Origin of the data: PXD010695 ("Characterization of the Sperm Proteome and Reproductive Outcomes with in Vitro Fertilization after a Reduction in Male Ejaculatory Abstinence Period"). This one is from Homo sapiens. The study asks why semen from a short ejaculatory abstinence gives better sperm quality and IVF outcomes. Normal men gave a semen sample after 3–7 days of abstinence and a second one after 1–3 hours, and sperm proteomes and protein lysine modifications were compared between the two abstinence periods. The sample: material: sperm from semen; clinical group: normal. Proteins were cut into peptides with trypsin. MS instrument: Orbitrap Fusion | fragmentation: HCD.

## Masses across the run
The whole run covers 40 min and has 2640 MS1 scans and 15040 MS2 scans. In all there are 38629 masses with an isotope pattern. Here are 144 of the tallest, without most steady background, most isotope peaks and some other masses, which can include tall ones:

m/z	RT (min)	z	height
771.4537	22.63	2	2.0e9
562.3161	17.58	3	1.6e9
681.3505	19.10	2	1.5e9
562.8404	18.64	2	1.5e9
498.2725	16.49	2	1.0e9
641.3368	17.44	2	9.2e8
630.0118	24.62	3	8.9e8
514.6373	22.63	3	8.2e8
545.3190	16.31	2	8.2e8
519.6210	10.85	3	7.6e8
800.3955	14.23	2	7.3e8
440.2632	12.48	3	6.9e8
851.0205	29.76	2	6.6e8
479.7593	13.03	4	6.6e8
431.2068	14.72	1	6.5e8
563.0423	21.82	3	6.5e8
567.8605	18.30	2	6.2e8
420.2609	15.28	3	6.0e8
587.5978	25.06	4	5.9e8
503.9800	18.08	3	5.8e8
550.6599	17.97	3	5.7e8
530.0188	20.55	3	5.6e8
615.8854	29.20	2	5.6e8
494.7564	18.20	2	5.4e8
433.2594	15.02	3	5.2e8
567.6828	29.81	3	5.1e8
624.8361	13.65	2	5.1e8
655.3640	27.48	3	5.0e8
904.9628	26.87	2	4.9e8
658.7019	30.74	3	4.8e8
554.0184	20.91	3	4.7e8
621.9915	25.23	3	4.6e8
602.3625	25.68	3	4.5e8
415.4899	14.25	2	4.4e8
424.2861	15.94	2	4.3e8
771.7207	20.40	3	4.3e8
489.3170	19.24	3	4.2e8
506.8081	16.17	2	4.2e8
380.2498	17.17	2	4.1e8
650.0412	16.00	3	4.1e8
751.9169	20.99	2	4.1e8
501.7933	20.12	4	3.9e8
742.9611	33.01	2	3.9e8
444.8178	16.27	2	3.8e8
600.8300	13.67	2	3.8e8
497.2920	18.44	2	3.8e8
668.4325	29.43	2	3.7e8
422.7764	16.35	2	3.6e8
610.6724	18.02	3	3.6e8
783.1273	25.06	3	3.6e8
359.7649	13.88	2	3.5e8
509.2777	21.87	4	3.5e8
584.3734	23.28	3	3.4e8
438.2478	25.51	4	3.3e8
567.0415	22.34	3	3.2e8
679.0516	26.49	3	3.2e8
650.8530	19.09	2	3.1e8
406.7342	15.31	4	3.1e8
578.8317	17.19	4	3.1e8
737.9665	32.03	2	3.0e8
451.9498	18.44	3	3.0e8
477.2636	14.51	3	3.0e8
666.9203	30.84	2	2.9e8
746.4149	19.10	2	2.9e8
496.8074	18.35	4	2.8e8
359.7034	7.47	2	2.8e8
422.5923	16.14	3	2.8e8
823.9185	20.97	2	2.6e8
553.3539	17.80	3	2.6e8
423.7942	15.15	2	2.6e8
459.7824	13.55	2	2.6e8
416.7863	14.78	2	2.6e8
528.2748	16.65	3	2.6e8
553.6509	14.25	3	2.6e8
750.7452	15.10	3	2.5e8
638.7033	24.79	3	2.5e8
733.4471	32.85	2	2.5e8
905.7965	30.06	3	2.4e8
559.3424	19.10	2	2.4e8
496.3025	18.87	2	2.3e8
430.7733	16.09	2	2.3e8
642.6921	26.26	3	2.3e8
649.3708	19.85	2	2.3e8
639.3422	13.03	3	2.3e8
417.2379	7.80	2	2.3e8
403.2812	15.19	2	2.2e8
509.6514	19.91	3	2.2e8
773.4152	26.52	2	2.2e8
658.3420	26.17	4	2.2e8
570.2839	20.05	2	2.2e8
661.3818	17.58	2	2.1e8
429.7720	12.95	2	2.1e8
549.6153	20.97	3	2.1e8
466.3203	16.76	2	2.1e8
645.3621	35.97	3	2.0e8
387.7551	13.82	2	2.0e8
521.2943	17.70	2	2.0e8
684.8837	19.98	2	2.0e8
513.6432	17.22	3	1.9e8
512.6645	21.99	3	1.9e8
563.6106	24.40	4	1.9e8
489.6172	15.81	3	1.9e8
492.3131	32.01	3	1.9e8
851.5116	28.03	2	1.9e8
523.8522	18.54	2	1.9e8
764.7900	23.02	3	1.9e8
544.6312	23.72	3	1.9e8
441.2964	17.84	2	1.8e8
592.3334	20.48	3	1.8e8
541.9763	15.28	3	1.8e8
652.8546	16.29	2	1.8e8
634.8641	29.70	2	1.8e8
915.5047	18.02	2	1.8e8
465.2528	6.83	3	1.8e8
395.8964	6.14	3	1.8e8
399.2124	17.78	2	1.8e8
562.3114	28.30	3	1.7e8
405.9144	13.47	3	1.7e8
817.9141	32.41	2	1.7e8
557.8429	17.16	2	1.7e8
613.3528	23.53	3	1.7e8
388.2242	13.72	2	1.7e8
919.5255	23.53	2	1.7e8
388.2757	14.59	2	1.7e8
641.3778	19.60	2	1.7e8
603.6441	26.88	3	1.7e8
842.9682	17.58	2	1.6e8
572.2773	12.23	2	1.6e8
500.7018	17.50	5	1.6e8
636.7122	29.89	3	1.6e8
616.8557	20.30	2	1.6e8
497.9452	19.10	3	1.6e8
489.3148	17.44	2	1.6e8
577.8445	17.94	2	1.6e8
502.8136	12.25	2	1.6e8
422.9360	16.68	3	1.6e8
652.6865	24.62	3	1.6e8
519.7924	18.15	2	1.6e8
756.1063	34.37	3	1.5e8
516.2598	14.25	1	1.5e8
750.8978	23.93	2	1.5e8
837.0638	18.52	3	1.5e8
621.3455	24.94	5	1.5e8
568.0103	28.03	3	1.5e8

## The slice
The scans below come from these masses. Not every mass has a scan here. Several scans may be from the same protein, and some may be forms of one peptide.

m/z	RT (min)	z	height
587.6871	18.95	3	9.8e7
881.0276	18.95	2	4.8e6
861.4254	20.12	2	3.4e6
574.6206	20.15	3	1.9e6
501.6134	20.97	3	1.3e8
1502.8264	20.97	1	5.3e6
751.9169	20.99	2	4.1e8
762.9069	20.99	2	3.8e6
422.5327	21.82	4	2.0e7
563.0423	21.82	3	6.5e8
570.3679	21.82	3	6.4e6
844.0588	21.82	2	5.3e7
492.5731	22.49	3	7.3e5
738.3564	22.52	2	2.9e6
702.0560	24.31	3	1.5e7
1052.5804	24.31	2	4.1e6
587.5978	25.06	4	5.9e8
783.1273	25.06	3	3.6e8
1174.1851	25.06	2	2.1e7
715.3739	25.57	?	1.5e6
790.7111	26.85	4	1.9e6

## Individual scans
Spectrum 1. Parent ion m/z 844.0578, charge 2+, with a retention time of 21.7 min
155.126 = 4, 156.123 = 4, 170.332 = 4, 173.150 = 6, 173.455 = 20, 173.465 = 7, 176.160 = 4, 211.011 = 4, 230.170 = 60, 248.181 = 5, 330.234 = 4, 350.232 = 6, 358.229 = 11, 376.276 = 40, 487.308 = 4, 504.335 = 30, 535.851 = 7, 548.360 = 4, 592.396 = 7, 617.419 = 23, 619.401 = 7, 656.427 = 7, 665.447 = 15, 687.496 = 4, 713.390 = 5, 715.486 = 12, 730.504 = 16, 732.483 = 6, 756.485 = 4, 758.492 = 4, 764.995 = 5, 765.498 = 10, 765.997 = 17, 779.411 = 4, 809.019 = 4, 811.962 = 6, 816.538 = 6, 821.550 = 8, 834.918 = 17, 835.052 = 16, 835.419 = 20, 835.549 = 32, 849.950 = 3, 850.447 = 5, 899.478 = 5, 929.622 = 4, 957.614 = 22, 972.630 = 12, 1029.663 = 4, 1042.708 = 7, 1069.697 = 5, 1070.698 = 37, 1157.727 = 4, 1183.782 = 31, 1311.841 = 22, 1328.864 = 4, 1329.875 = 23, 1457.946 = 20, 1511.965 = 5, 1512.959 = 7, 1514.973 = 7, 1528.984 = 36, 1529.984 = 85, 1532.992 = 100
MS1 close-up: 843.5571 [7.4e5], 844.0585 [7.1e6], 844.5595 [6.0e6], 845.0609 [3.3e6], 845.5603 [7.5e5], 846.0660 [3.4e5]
Potential peptides: {"(+229.16)-QK(+229.16)ELLLQK(+229.16)": "99%"}
From: Outer dense fiber protein 2 (ODF2, Q5BJF6)
Labelled peaks:
- 230.170: whole tag
- 330.234: a1
- 358.229: b1
- 376.276: y1
- 487.308: y2-NH3
- 504.335: y2
- 535.851: b5++
- 592.396: b6++
- 617.419: y3
- 656.427: b7++
- 665.447: y7++
- 687.496: a2
- 715.486: b2
- 730.504: y4
- 816.538: a3
- 835.052: p-H2O++
- 835.549: p-NH3++
- 929.622: a4
- 957.614: b4
- 972.630: y6
- 1042.708: a5
- 1070.698: b5
- 1183.782: b6
- 1311.841: b7

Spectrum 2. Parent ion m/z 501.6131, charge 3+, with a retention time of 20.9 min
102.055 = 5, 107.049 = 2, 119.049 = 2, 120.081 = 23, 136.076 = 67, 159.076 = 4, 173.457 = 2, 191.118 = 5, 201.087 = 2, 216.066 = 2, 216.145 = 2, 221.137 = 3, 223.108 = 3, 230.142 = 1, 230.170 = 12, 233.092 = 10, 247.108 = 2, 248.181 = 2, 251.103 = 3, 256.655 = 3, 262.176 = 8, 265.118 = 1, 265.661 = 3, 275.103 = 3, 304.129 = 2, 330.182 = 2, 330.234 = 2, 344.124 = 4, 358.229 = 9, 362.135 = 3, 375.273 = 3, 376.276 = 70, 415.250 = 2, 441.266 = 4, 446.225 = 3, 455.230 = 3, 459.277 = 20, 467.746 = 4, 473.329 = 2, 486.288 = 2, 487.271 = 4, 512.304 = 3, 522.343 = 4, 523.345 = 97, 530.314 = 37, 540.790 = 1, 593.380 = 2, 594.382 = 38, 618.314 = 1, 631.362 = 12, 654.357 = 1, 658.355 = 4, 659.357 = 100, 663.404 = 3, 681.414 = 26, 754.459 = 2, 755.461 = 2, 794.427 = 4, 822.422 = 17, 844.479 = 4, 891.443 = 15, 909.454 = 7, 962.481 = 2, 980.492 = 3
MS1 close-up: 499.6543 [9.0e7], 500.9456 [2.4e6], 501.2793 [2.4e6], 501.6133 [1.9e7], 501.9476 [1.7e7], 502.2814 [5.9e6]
Potential peptides: {"(+229.16)-QTAEYSAFK(+229.16)": "99%"}
From: Outer dense fiber protein 2 (ODF2, Q5BJF6)
Labelled peaks:
- 102.055: imm(E)
- 120.081: imm(F)
- 136.076: imm(Y)
- 159.076: internal-SA
- 201.087: internal-AE
- 223.108: internal-YS-CO
- 230.170: whole tag
- 233.092: internal-YS-H2O
- 251.103: internal-YS
- 262.176: y2++
- 330.234: a1
- 358.229: b1
- 376.276: y1
- 441.266: b2-H2O
- 459.277: b2
- 512.304: b3-H2O
- 523.345: y2
- 530.314: b3
- 594.382: y3
- 631.362: a4
- 659.357: b4
- 663.404: y4-H2O
- 681.414: y4
- 794.427: a5
- 822.422: b5
- 844.479: y5
- 891.443: b6-H2O
- 909.454: b6
- 962.481: b7-H2O
- 980.492: b7

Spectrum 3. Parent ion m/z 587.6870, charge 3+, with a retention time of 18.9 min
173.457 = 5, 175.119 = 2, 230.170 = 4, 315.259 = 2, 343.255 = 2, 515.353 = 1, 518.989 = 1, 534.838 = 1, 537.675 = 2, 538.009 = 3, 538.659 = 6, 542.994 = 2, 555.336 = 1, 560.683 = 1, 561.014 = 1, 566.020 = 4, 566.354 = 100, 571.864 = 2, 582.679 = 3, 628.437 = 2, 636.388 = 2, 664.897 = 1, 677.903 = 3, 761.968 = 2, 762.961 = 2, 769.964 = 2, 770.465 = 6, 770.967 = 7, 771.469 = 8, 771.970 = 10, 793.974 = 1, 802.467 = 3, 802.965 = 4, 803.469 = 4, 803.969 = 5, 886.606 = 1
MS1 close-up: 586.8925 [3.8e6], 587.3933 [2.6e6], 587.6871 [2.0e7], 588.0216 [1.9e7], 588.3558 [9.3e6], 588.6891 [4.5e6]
Potential peptides: {"(+229.16)-LM(+15.99)EQQGALLK(+229.16)R": "90%"}
From: Outer dense fiber protein 2 (ODF2, Q5BJF6)
Labelled peaks:
- 175.119: y1
- 230.170: whole tag
- 315.259: a1
- 343.255: b1
- 515.353: y2-NH3
- 555.336: b3-CH4SO
- 566.354: p-CH4SO+++
- 571.864: y8++
- 628.437: y3-NH3
- 636.388: y9++
- 793.974: b10++
- 886.606: y6

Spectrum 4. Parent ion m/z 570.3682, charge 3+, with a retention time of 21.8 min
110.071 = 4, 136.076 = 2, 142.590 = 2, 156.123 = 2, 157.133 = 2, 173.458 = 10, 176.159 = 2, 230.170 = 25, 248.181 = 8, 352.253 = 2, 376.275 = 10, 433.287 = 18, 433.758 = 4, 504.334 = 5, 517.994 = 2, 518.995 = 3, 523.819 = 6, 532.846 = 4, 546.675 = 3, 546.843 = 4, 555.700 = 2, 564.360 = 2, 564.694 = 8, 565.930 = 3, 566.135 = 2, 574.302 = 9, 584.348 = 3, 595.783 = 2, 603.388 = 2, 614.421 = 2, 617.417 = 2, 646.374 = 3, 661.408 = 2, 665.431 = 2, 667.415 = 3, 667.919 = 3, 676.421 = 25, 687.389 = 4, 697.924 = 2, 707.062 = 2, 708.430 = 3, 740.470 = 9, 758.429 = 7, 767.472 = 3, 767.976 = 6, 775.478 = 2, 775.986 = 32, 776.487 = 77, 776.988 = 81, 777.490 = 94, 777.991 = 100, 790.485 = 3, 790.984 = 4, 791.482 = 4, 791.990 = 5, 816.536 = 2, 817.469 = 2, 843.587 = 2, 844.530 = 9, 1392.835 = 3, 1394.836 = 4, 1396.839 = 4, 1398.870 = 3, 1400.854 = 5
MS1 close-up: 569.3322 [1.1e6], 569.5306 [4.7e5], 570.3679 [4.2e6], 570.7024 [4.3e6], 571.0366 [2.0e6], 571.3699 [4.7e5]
Potential peptides: {"(+229.16)-QK(+229.16)ELLLQK(+229.16), carrying a sodium ion in place of a proton (+21.982 Da) at an undetermined site": "35%"}
From: Outer dense fiber protein 2 (ODF2, Q5BJF6), if the peptide is right
Labelled peaks:
- 230.170: whole tag
- 376.275: y1
- 433.758: b3++
- 504.334: y2
- 546.843: b5++
- 564.360: p-H2O+++
- 564.694: p-NH3+++
- 603.388: b6++
- 617.417: y3
- 667.415: b7++
- 667.919: y7-NH3++
- 843.587: y5

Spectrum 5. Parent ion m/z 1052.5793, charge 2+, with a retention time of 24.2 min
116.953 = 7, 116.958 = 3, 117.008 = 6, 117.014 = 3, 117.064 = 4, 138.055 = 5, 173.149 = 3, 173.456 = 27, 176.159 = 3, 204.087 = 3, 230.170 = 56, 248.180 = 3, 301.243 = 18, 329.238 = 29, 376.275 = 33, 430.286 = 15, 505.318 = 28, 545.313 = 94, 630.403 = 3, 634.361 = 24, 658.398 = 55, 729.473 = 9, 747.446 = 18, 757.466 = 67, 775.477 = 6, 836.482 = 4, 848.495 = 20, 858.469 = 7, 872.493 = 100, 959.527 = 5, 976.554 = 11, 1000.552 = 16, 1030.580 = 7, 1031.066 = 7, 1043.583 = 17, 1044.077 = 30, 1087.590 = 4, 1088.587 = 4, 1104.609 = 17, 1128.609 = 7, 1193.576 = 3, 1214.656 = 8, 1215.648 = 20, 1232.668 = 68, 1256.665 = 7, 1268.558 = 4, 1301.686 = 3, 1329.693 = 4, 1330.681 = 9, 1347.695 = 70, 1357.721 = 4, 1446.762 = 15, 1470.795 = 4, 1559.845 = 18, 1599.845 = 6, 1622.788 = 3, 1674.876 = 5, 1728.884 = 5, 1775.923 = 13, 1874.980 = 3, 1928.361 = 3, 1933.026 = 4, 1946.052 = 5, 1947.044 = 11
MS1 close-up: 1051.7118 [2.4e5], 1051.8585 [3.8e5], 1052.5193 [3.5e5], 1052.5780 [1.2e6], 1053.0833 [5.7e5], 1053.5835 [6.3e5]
Potential peptides: {"(+229.16)-VTDLVN(+0.98)QQQTLEEK(+229.16)": "99%"}
From: Outer dense fiber protein 2 (ODF2, Q5BJF6)
Labelled peaks:
- 230.170: whole tag
- 301.243: a1
- 329.238: b1
- 376.275: y1
- 430.286: b2
- 505.318: y2
- 545.313: b3
- 630.403: a4
- 634.361: y3
- 658.398: b4
- 729.473: a5
- 747.446: y4
- 757.466: b5
- 848.495: y5
- 872.493: b6
- 959.527: y6-NH3
- 976.554: y6
- 1000.552: b7
- 1043.583: p-H2O++
- 1044.077: p-NH3++
- 1087.590: y7-NH3
- 1088.587: y7-NH3 iso1
- 1104.609: y7
- 1128.609: b8
- 1214.656: y8-H2O
- 1215.648: y8-NH3
- 1232.668: y8
- 1256.665: b9
- 1329.693: y9-H2O
- 1330.681: y9-NH3
- 1347.695: y9
- 1357.721: b10
- 1446.762: y10
- 1470.795: b11
- 1559.845: y11
- 1599.845: b12
- 1674.876: y12
- 1728.884: b13
- 1775.923: y13

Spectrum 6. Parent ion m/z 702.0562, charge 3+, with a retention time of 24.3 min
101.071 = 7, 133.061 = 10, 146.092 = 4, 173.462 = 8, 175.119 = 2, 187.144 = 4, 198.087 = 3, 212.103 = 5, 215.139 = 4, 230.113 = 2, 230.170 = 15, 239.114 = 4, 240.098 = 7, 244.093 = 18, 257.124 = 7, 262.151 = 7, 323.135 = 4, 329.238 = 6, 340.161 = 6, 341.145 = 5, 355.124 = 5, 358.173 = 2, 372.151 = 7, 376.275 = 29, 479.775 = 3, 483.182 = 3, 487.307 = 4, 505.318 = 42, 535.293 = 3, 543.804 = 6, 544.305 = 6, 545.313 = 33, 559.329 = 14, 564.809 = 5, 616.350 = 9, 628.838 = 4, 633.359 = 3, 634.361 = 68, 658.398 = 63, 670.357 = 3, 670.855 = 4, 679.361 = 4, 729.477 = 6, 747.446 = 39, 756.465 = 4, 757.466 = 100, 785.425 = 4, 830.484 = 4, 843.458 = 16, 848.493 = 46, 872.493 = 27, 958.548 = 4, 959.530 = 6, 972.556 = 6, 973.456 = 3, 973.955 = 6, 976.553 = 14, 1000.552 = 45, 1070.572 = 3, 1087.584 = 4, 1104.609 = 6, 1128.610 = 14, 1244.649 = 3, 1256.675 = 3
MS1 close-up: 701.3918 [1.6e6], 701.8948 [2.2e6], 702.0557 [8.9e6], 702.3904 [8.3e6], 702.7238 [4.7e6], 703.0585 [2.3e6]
The same neutral mass as scan 5, at another charge and at about the same time. Recurring here: that scan's b9, y1, y2, y3, y4, y5, y6 and y7.
Potential peptides: {"(+229.16)-VTDLVN(+0.98)QQQTLEEK(+229.16)": "99%"}
From: Outer dense fiber protein 2 (ODF2, Q5BJF6)
Labelled peaks:
- 101.071: imm(Q)
- 187.144: internal-TL-CO
- 212.103: internal-QT-H2O
- 215.139: internal-TL
- 230.113: internal-QT
- 230.170: whole tag
- 244.093: internal-N(+0.98)Q
- 257.124: internal-QQ
- 329.238: b1
- 340.161: internal-QQT-H2O
- 358.173: internal-QQT
- 372.151: internal-N(+0.98)QQ
- 376.275: y1
- 479.775: y6-H2O++
- 487.307: y2-H2O
- 505.318: y2
- 543.804: y7-H2O++
- 544.305: y7-H2O++ iso1
- 545.313: b3
- 616.350: y3-H2O
- 634.361: y3
- 658.398: b4
- 747.446: y4
- 757.466: b5
- 830.484: y5-H2O
- 848.493: y5
- 872.493: b6
- 958.548: y6-H2O
- 959.530: y6-NH3
- 972.556: a7
- 976.553: y6
- 1000.552: b7
- 1087.584: y7-NH3
- 1104.609: y7
- 1128.610: b8
- 1256.675: b9

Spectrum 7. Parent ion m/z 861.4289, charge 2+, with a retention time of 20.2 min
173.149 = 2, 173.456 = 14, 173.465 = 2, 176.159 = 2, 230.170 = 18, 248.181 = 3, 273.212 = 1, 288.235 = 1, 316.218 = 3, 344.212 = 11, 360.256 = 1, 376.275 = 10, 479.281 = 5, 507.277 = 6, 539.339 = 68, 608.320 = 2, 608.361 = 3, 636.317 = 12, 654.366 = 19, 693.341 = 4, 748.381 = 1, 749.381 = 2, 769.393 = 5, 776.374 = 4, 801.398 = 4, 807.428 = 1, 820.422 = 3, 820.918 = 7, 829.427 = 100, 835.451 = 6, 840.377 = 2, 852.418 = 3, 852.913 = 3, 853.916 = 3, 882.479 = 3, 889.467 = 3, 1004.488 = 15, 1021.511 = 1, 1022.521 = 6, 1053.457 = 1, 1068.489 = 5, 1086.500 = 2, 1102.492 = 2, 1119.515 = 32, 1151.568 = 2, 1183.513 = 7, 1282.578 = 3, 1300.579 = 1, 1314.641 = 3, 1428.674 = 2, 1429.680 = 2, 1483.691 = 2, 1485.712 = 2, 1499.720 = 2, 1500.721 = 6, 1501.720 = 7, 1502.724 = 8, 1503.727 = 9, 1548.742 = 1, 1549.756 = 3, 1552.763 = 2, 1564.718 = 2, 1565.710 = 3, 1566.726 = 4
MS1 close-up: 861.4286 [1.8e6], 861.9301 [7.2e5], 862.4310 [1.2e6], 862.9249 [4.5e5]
Potential peptides: {"(+229.16)-NYEGM(+15.99)IDN(+0.98)YK(+229.16)": "99%"}
From: Outer dense fiber protein 2 (ODF2, Q5BJF6)
Labelled peaks:
- 230.170: whole tag
- 316.218: a1
- 344.212: b1
- 376.275: y1
- 479.281: a2
- 507.277: b2
- 539.339: y2
- 608.320: a3
- 636.317: b3
- 654.366: y3
- 693.341: b4
- 769.393: y4
- 776.374: b5-CH4SO
- 829.427: p-CH4SO++
- 840.377: b5
- 852.418: p-H2O++
- 852.913: p-NH3++
- 882.479: y5
- 889.467: b6-CH4SO
- 1004.488: b7-CH4SO
- 1068.489: b7
- 1119.515: b8-CH4SO
- 1183.513: b8
- 1282.578: b9-CH4SO
- 1314.641: y9-CH4SO

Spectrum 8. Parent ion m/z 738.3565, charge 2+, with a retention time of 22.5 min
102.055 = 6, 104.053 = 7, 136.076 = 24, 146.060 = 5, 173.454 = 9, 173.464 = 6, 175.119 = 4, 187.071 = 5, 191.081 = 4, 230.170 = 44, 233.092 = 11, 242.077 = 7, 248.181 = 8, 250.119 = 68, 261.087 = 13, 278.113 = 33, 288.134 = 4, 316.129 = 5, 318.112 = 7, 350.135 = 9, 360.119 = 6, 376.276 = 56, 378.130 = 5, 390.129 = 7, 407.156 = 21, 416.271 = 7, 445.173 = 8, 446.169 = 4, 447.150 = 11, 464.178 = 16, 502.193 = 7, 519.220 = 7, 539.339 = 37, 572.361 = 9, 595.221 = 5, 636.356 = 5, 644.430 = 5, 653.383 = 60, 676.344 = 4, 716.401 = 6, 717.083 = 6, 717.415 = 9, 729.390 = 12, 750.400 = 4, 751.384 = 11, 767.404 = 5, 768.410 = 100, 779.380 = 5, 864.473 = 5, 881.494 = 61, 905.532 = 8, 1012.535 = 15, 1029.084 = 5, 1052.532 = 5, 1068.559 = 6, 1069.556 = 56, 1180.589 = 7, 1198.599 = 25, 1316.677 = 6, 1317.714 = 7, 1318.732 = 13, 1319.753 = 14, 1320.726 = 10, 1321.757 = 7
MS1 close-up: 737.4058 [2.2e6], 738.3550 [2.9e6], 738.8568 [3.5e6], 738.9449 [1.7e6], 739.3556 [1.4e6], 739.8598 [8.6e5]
Potential peptides: {"NYEGMIDNYK(+229.16)": "99%"}
From: Outer dense fiber protein 2 (ODF2, Q5BJF6)
Labelled peaks:
- 102.055: imm(E)
- 104.053: imm(M)
- 136.076: imm(Y)
- 187.071: internal-EG
- 230.170: whole tag
- 250.119: a2
- 261.087: b2-NH3
- 278.113: b2
- 318.112: internal-EGM
- 350.135: internal-YEG
- 376.276: y1
- 390.129: b3-NH3
- 407.156: b3
- 446.169: b4-H2O
- 447.150: b4-NH3
- 464.178: b4
- 539.339: y2
- 595.221: b5
- 636.356: y3-NH3
- 653.383: y3
- 750.400: y4-H2O
- 751.384: y4-NH3
- 768.410: y4
- 864.473: y5-NH3
- 881.494: y5
- 1012.535: y6
- 1052.532: y7-NH3
- 1069.556: y7
- 1180.589: y8-H2O
- 1198.599: y8

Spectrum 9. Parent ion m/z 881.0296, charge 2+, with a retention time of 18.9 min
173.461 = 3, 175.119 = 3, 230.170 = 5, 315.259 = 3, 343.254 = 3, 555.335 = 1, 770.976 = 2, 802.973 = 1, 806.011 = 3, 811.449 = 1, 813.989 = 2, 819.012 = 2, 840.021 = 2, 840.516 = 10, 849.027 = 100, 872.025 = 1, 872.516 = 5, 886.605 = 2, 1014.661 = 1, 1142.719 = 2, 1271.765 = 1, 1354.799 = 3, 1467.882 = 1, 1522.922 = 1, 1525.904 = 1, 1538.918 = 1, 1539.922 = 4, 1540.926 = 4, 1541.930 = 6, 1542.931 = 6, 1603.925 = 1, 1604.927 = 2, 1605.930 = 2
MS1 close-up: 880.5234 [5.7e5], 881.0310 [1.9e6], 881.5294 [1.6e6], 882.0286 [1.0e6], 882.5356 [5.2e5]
The same neutral mass as scan 3, in a different charge state and at about the same time. The peaks in common include scan 3's b1, y1 and y6.
Potential peptides: {"(+229.16)-LM(+15.99)EQQGALLK(+229.16)R": "90%"}
From: Outer dense fiber protein 2 (ODF2, Q5BJF6)
Labelled peaks:
- 175.119: y1
- 230.170: whole tag
- 315.259: a1
- 343.254: b1
- 555.335: b3-CH4SO
- 811.449: b5-CH4SO
- 849.027: p-CH4SO++
- 872.025: p-H2O++
- 872.516: p-NH3++
- 886.605: y6
- 1014.661: y7
- 1142.719: y8
- 1271.765: y9
- 1354.799: y10-CH4SO

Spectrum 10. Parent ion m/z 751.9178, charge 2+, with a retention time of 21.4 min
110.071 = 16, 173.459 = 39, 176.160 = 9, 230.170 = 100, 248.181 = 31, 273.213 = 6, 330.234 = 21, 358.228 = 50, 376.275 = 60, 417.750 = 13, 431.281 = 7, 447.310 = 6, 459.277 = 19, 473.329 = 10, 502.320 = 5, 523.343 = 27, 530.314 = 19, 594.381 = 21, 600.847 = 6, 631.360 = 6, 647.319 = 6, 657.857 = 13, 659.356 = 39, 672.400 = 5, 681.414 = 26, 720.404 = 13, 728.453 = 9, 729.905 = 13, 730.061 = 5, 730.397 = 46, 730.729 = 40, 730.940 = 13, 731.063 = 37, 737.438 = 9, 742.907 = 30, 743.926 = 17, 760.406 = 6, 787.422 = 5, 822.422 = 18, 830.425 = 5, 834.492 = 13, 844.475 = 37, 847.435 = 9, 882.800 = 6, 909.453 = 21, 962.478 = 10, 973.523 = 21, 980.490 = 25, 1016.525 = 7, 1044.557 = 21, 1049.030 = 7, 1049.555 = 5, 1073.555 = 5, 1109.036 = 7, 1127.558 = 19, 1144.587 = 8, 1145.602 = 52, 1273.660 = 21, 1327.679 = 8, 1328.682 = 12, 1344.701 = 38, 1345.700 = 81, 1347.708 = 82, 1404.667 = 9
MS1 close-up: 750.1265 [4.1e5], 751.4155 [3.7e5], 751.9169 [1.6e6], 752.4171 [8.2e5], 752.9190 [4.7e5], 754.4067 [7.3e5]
The same neutral mass as scan 2, in a different charge state. Recurring here: that scan's b5, b6, b7, y1, y2, y3, y4 and y5.
Potential peptides: {"(+229.16)-QTAEYSAFK(+229.16)": "99%"}
From: Outer dense fiber protein 2 (ODF2, Q5BJF6)
Labelled peaks:
- 230.170: whole tag
- 330.234: a1
- 358.228: b1
- 376.275: y1
- 431.281: a2
- 459.277: b2
- 502.320: a3
- 523.343: y2
- 530.314: b3
- 594.381: y3
- 631.360: a4
- 659.356: b4
- 681.414: y4
- 742.907: p-H2O++
- 822.422: b5
- 844.475: y5
- 909.453: b6
- 962.478: b7-H2O
- 973.523: y6
- 980.490: b7
- 1044.557: y7
- 1127.558: b8
- 1145.602: y8

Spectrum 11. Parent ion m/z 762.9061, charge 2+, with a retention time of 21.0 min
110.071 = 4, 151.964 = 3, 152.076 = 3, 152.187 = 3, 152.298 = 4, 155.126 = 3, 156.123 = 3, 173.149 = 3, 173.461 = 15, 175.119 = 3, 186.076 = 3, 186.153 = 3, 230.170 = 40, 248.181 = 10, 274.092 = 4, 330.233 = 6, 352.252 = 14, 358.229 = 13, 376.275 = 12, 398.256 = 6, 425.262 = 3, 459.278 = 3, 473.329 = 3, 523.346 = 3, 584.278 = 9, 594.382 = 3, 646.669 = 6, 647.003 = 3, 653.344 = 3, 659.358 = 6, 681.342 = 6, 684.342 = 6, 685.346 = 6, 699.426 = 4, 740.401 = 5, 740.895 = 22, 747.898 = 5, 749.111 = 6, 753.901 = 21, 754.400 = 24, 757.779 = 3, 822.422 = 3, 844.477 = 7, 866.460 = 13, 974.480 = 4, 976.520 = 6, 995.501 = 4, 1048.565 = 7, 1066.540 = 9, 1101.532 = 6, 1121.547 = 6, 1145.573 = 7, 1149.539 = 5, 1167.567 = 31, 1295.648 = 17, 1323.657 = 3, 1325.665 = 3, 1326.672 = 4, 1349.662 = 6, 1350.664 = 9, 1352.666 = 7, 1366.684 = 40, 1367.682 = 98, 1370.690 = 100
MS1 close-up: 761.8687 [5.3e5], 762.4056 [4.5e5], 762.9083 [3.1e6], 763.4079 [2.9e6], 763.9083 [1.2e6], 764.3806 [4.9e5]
Relative to scan 10, this peptide measures about 21.98 Da heavier. The peaks in common include that scan's b1, b2, y1, y2, y3 and y5. Moved by the same mass: that scan's b4 to 681.342, b8 to 1149.539, y6 to 995.501, y7 to 1066.540.
Potential peptides: {"(+229.16)-QTAEYSAFK(+229.16) + a sodium ion in place of a proton (+21.982 Da) (site open)": "75%"}
From: Outer dense fiber protein 2 (ODF2, Q5BJF6), if the peptide is right
Labelled peaks:
- 230.170: whole tag
- 330.233: a1
- 358.229: b1
- 376.275: y1
- 459.278: b2
- 523.346: y2
- 594.382: y3
- 653.344: a4
- 681.342: b4
- 753.901: p-H2O++
- 754.400: p-NH3++
- 844.477: y5
- 995.501: y6
- 1066.540: y7
- 1121.547: a8
- 1149.539: b8

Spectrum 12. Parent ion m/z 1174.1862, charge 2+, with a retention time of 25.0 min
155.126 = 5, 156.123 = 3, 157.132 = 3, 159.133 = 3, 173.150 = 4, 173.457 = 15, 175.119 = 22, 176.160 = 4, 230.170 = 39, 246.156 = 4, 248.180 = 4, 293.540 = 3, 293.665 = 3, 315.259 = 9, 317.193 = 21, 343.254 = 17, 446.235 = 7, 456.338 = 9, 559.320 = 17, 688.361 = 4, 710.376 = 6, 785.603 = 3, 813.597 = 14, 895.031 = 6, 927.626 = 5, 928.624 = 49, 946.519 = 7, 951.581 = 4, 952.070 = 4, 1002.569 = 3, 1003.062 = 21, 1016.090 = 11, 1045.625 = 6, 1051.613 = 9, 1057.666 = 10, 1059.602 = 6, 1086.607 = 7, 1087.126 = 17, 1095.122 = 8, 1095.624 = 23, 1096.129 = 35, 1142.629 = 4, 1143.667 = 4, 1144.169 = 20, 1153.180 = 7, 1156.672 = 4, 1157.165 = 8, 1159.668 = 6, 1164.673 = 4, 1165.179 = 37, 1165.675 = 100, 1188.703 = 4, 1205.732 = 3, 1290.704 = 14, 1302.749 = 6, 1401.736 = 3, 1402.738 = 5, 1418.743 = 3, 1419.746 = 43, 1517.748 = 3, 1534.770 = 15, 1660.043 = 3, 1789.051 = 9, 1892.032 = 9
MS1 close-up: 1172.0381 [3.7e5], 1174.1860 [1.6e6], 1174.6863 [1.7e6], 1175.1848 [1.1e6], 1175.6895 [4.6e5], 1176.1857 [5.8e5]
Potential peptides: {"(+229.16)-ILK(+229.16)DEMNK(+229.16)EIEAAR": "99%"}
From: Outer dense fiber protein 2 (ODF2, Q5BJF6)
Labelled peaks:
- 175.119: y1
- 230.170: whole tag
- 246.156: y2
- 315.259: a1
- 317.193: y3
- 343.254: b1
- 446.235: y4
- 456.338: b2
- 559.320: y5
- 688.361: y6
- 710.376: y10++
- 785.603: a3
- 813.597: b3
- 895.031: b9++
- 928.624: b4
- 946.519: y12++
- 1003.062: y13++
- 1016.090: b11++
- 1045.625: y7
- 1051.613: b12++
- 1057.666: b5
- 1087.126: b13++
- 1142.629: y8-NH3
- 1159.668: y8
- 1165.179: p-H2O++
- 1165.675: p-NH3++
- 1188.703: b6
- 1290.704: y9
- 1302.749: b7
- 1401.736: y10-H2O
- 1402.738: y10-H2O iso1
- 1419.746: y10
- 1517.748: y11-NH3
- 1534.770: y11
- 1789.051: b9
- 1892.032: y12

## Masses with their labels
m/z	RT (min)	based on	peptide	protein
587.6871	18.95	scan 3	(+229.16)-LM(+15.99)EQQGALLK(+229.16)R	ODF2
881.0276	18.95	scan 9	(+229.16)-LM(+15.99)EQQGALLK(+229.16)R	ODF2
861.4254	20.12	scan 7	(+229.16)-NYEGM(+15.99)IDN(+0.98)YK(+229.16)	ODF2
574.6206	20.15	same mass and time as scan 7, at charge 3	(+229.16)-NYEGM(+15.99)IDN(+0.98)YK(+229.16)	ODF2
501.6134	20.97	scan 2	(+229.16)-QTAEYSAFK(+229.16)	ODF2
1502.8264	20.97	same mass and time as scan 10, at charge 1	(+229.16)-QTAEYSAFK(+229.16)	ODF2
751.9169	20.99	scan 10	(+229.16)-QTAEYSAFK(+229.16)	ODF2
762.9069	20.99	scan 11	(+229.16)-QTAEYSAFK(+229.16) + a sodium ion in place of a proton (+21.982 Da) (site open) (uncertain)	ODF2, if the peptide is right
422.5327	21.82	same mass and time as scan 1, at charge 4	(+229.16)-QK(+229.16)ELLLQK(+229.16)	ODF2
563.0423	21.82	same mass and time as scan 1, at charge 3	(+229.16)-QK(+229.16)ELLLQK(+229.16)	ODF2
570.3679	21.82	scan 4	(+229.16)-QK(+229.16)ELLLQK(+229.16) and a sodium ion in place of a proton (+21.982 Da), position not fixed by the fragments (only a guess)	ODF2, if the peptide is right
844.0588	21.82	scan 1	(+229.16)-QK(+229.16)ELLLQK(+229.16)	ODF2
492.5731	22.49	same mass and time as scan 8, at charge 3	NYEGMIDNYK(+229.16)	ODF2
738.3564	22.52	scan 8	NYEGMIDNYK(+229.16)	ODF2
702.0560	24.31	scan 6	(+229.16)-VTDLVN(+0.98)QQQTLEEK(+229.16)	ODF2
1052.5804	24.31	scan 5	(+229.16)-VTDLVN(+0.98)QQQTLEEK(+229.16)	ODF2
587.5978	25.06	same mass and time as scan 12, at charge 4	(+229.16)-ILK(+229.16)DEMNK(+229.16)EIEAAR	ODF2
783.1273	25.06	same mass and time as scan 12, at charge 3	(+229.16)-ILK(+229.16)DEMNK(+229.16)EIEAAR	ODF2
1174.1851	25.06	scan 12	(+229.16)-ILK(+229.16)DEMNK(+229.16)EIEAAR	ODF2
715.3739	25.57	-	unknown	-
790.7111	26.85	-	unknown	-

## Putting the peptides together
- Scans 1, 2, 3, 5, 6, 7, 8, 9, 10 and 12: 6 peptides of Outer dense fiber protein 2 (ODF2, Q5BJF6). These scans cover residues 252-259, 286-296, 469-482, 497-505, 538-547 and 573-586 of its 829 residues. Scans 4 and 11 may belong here too.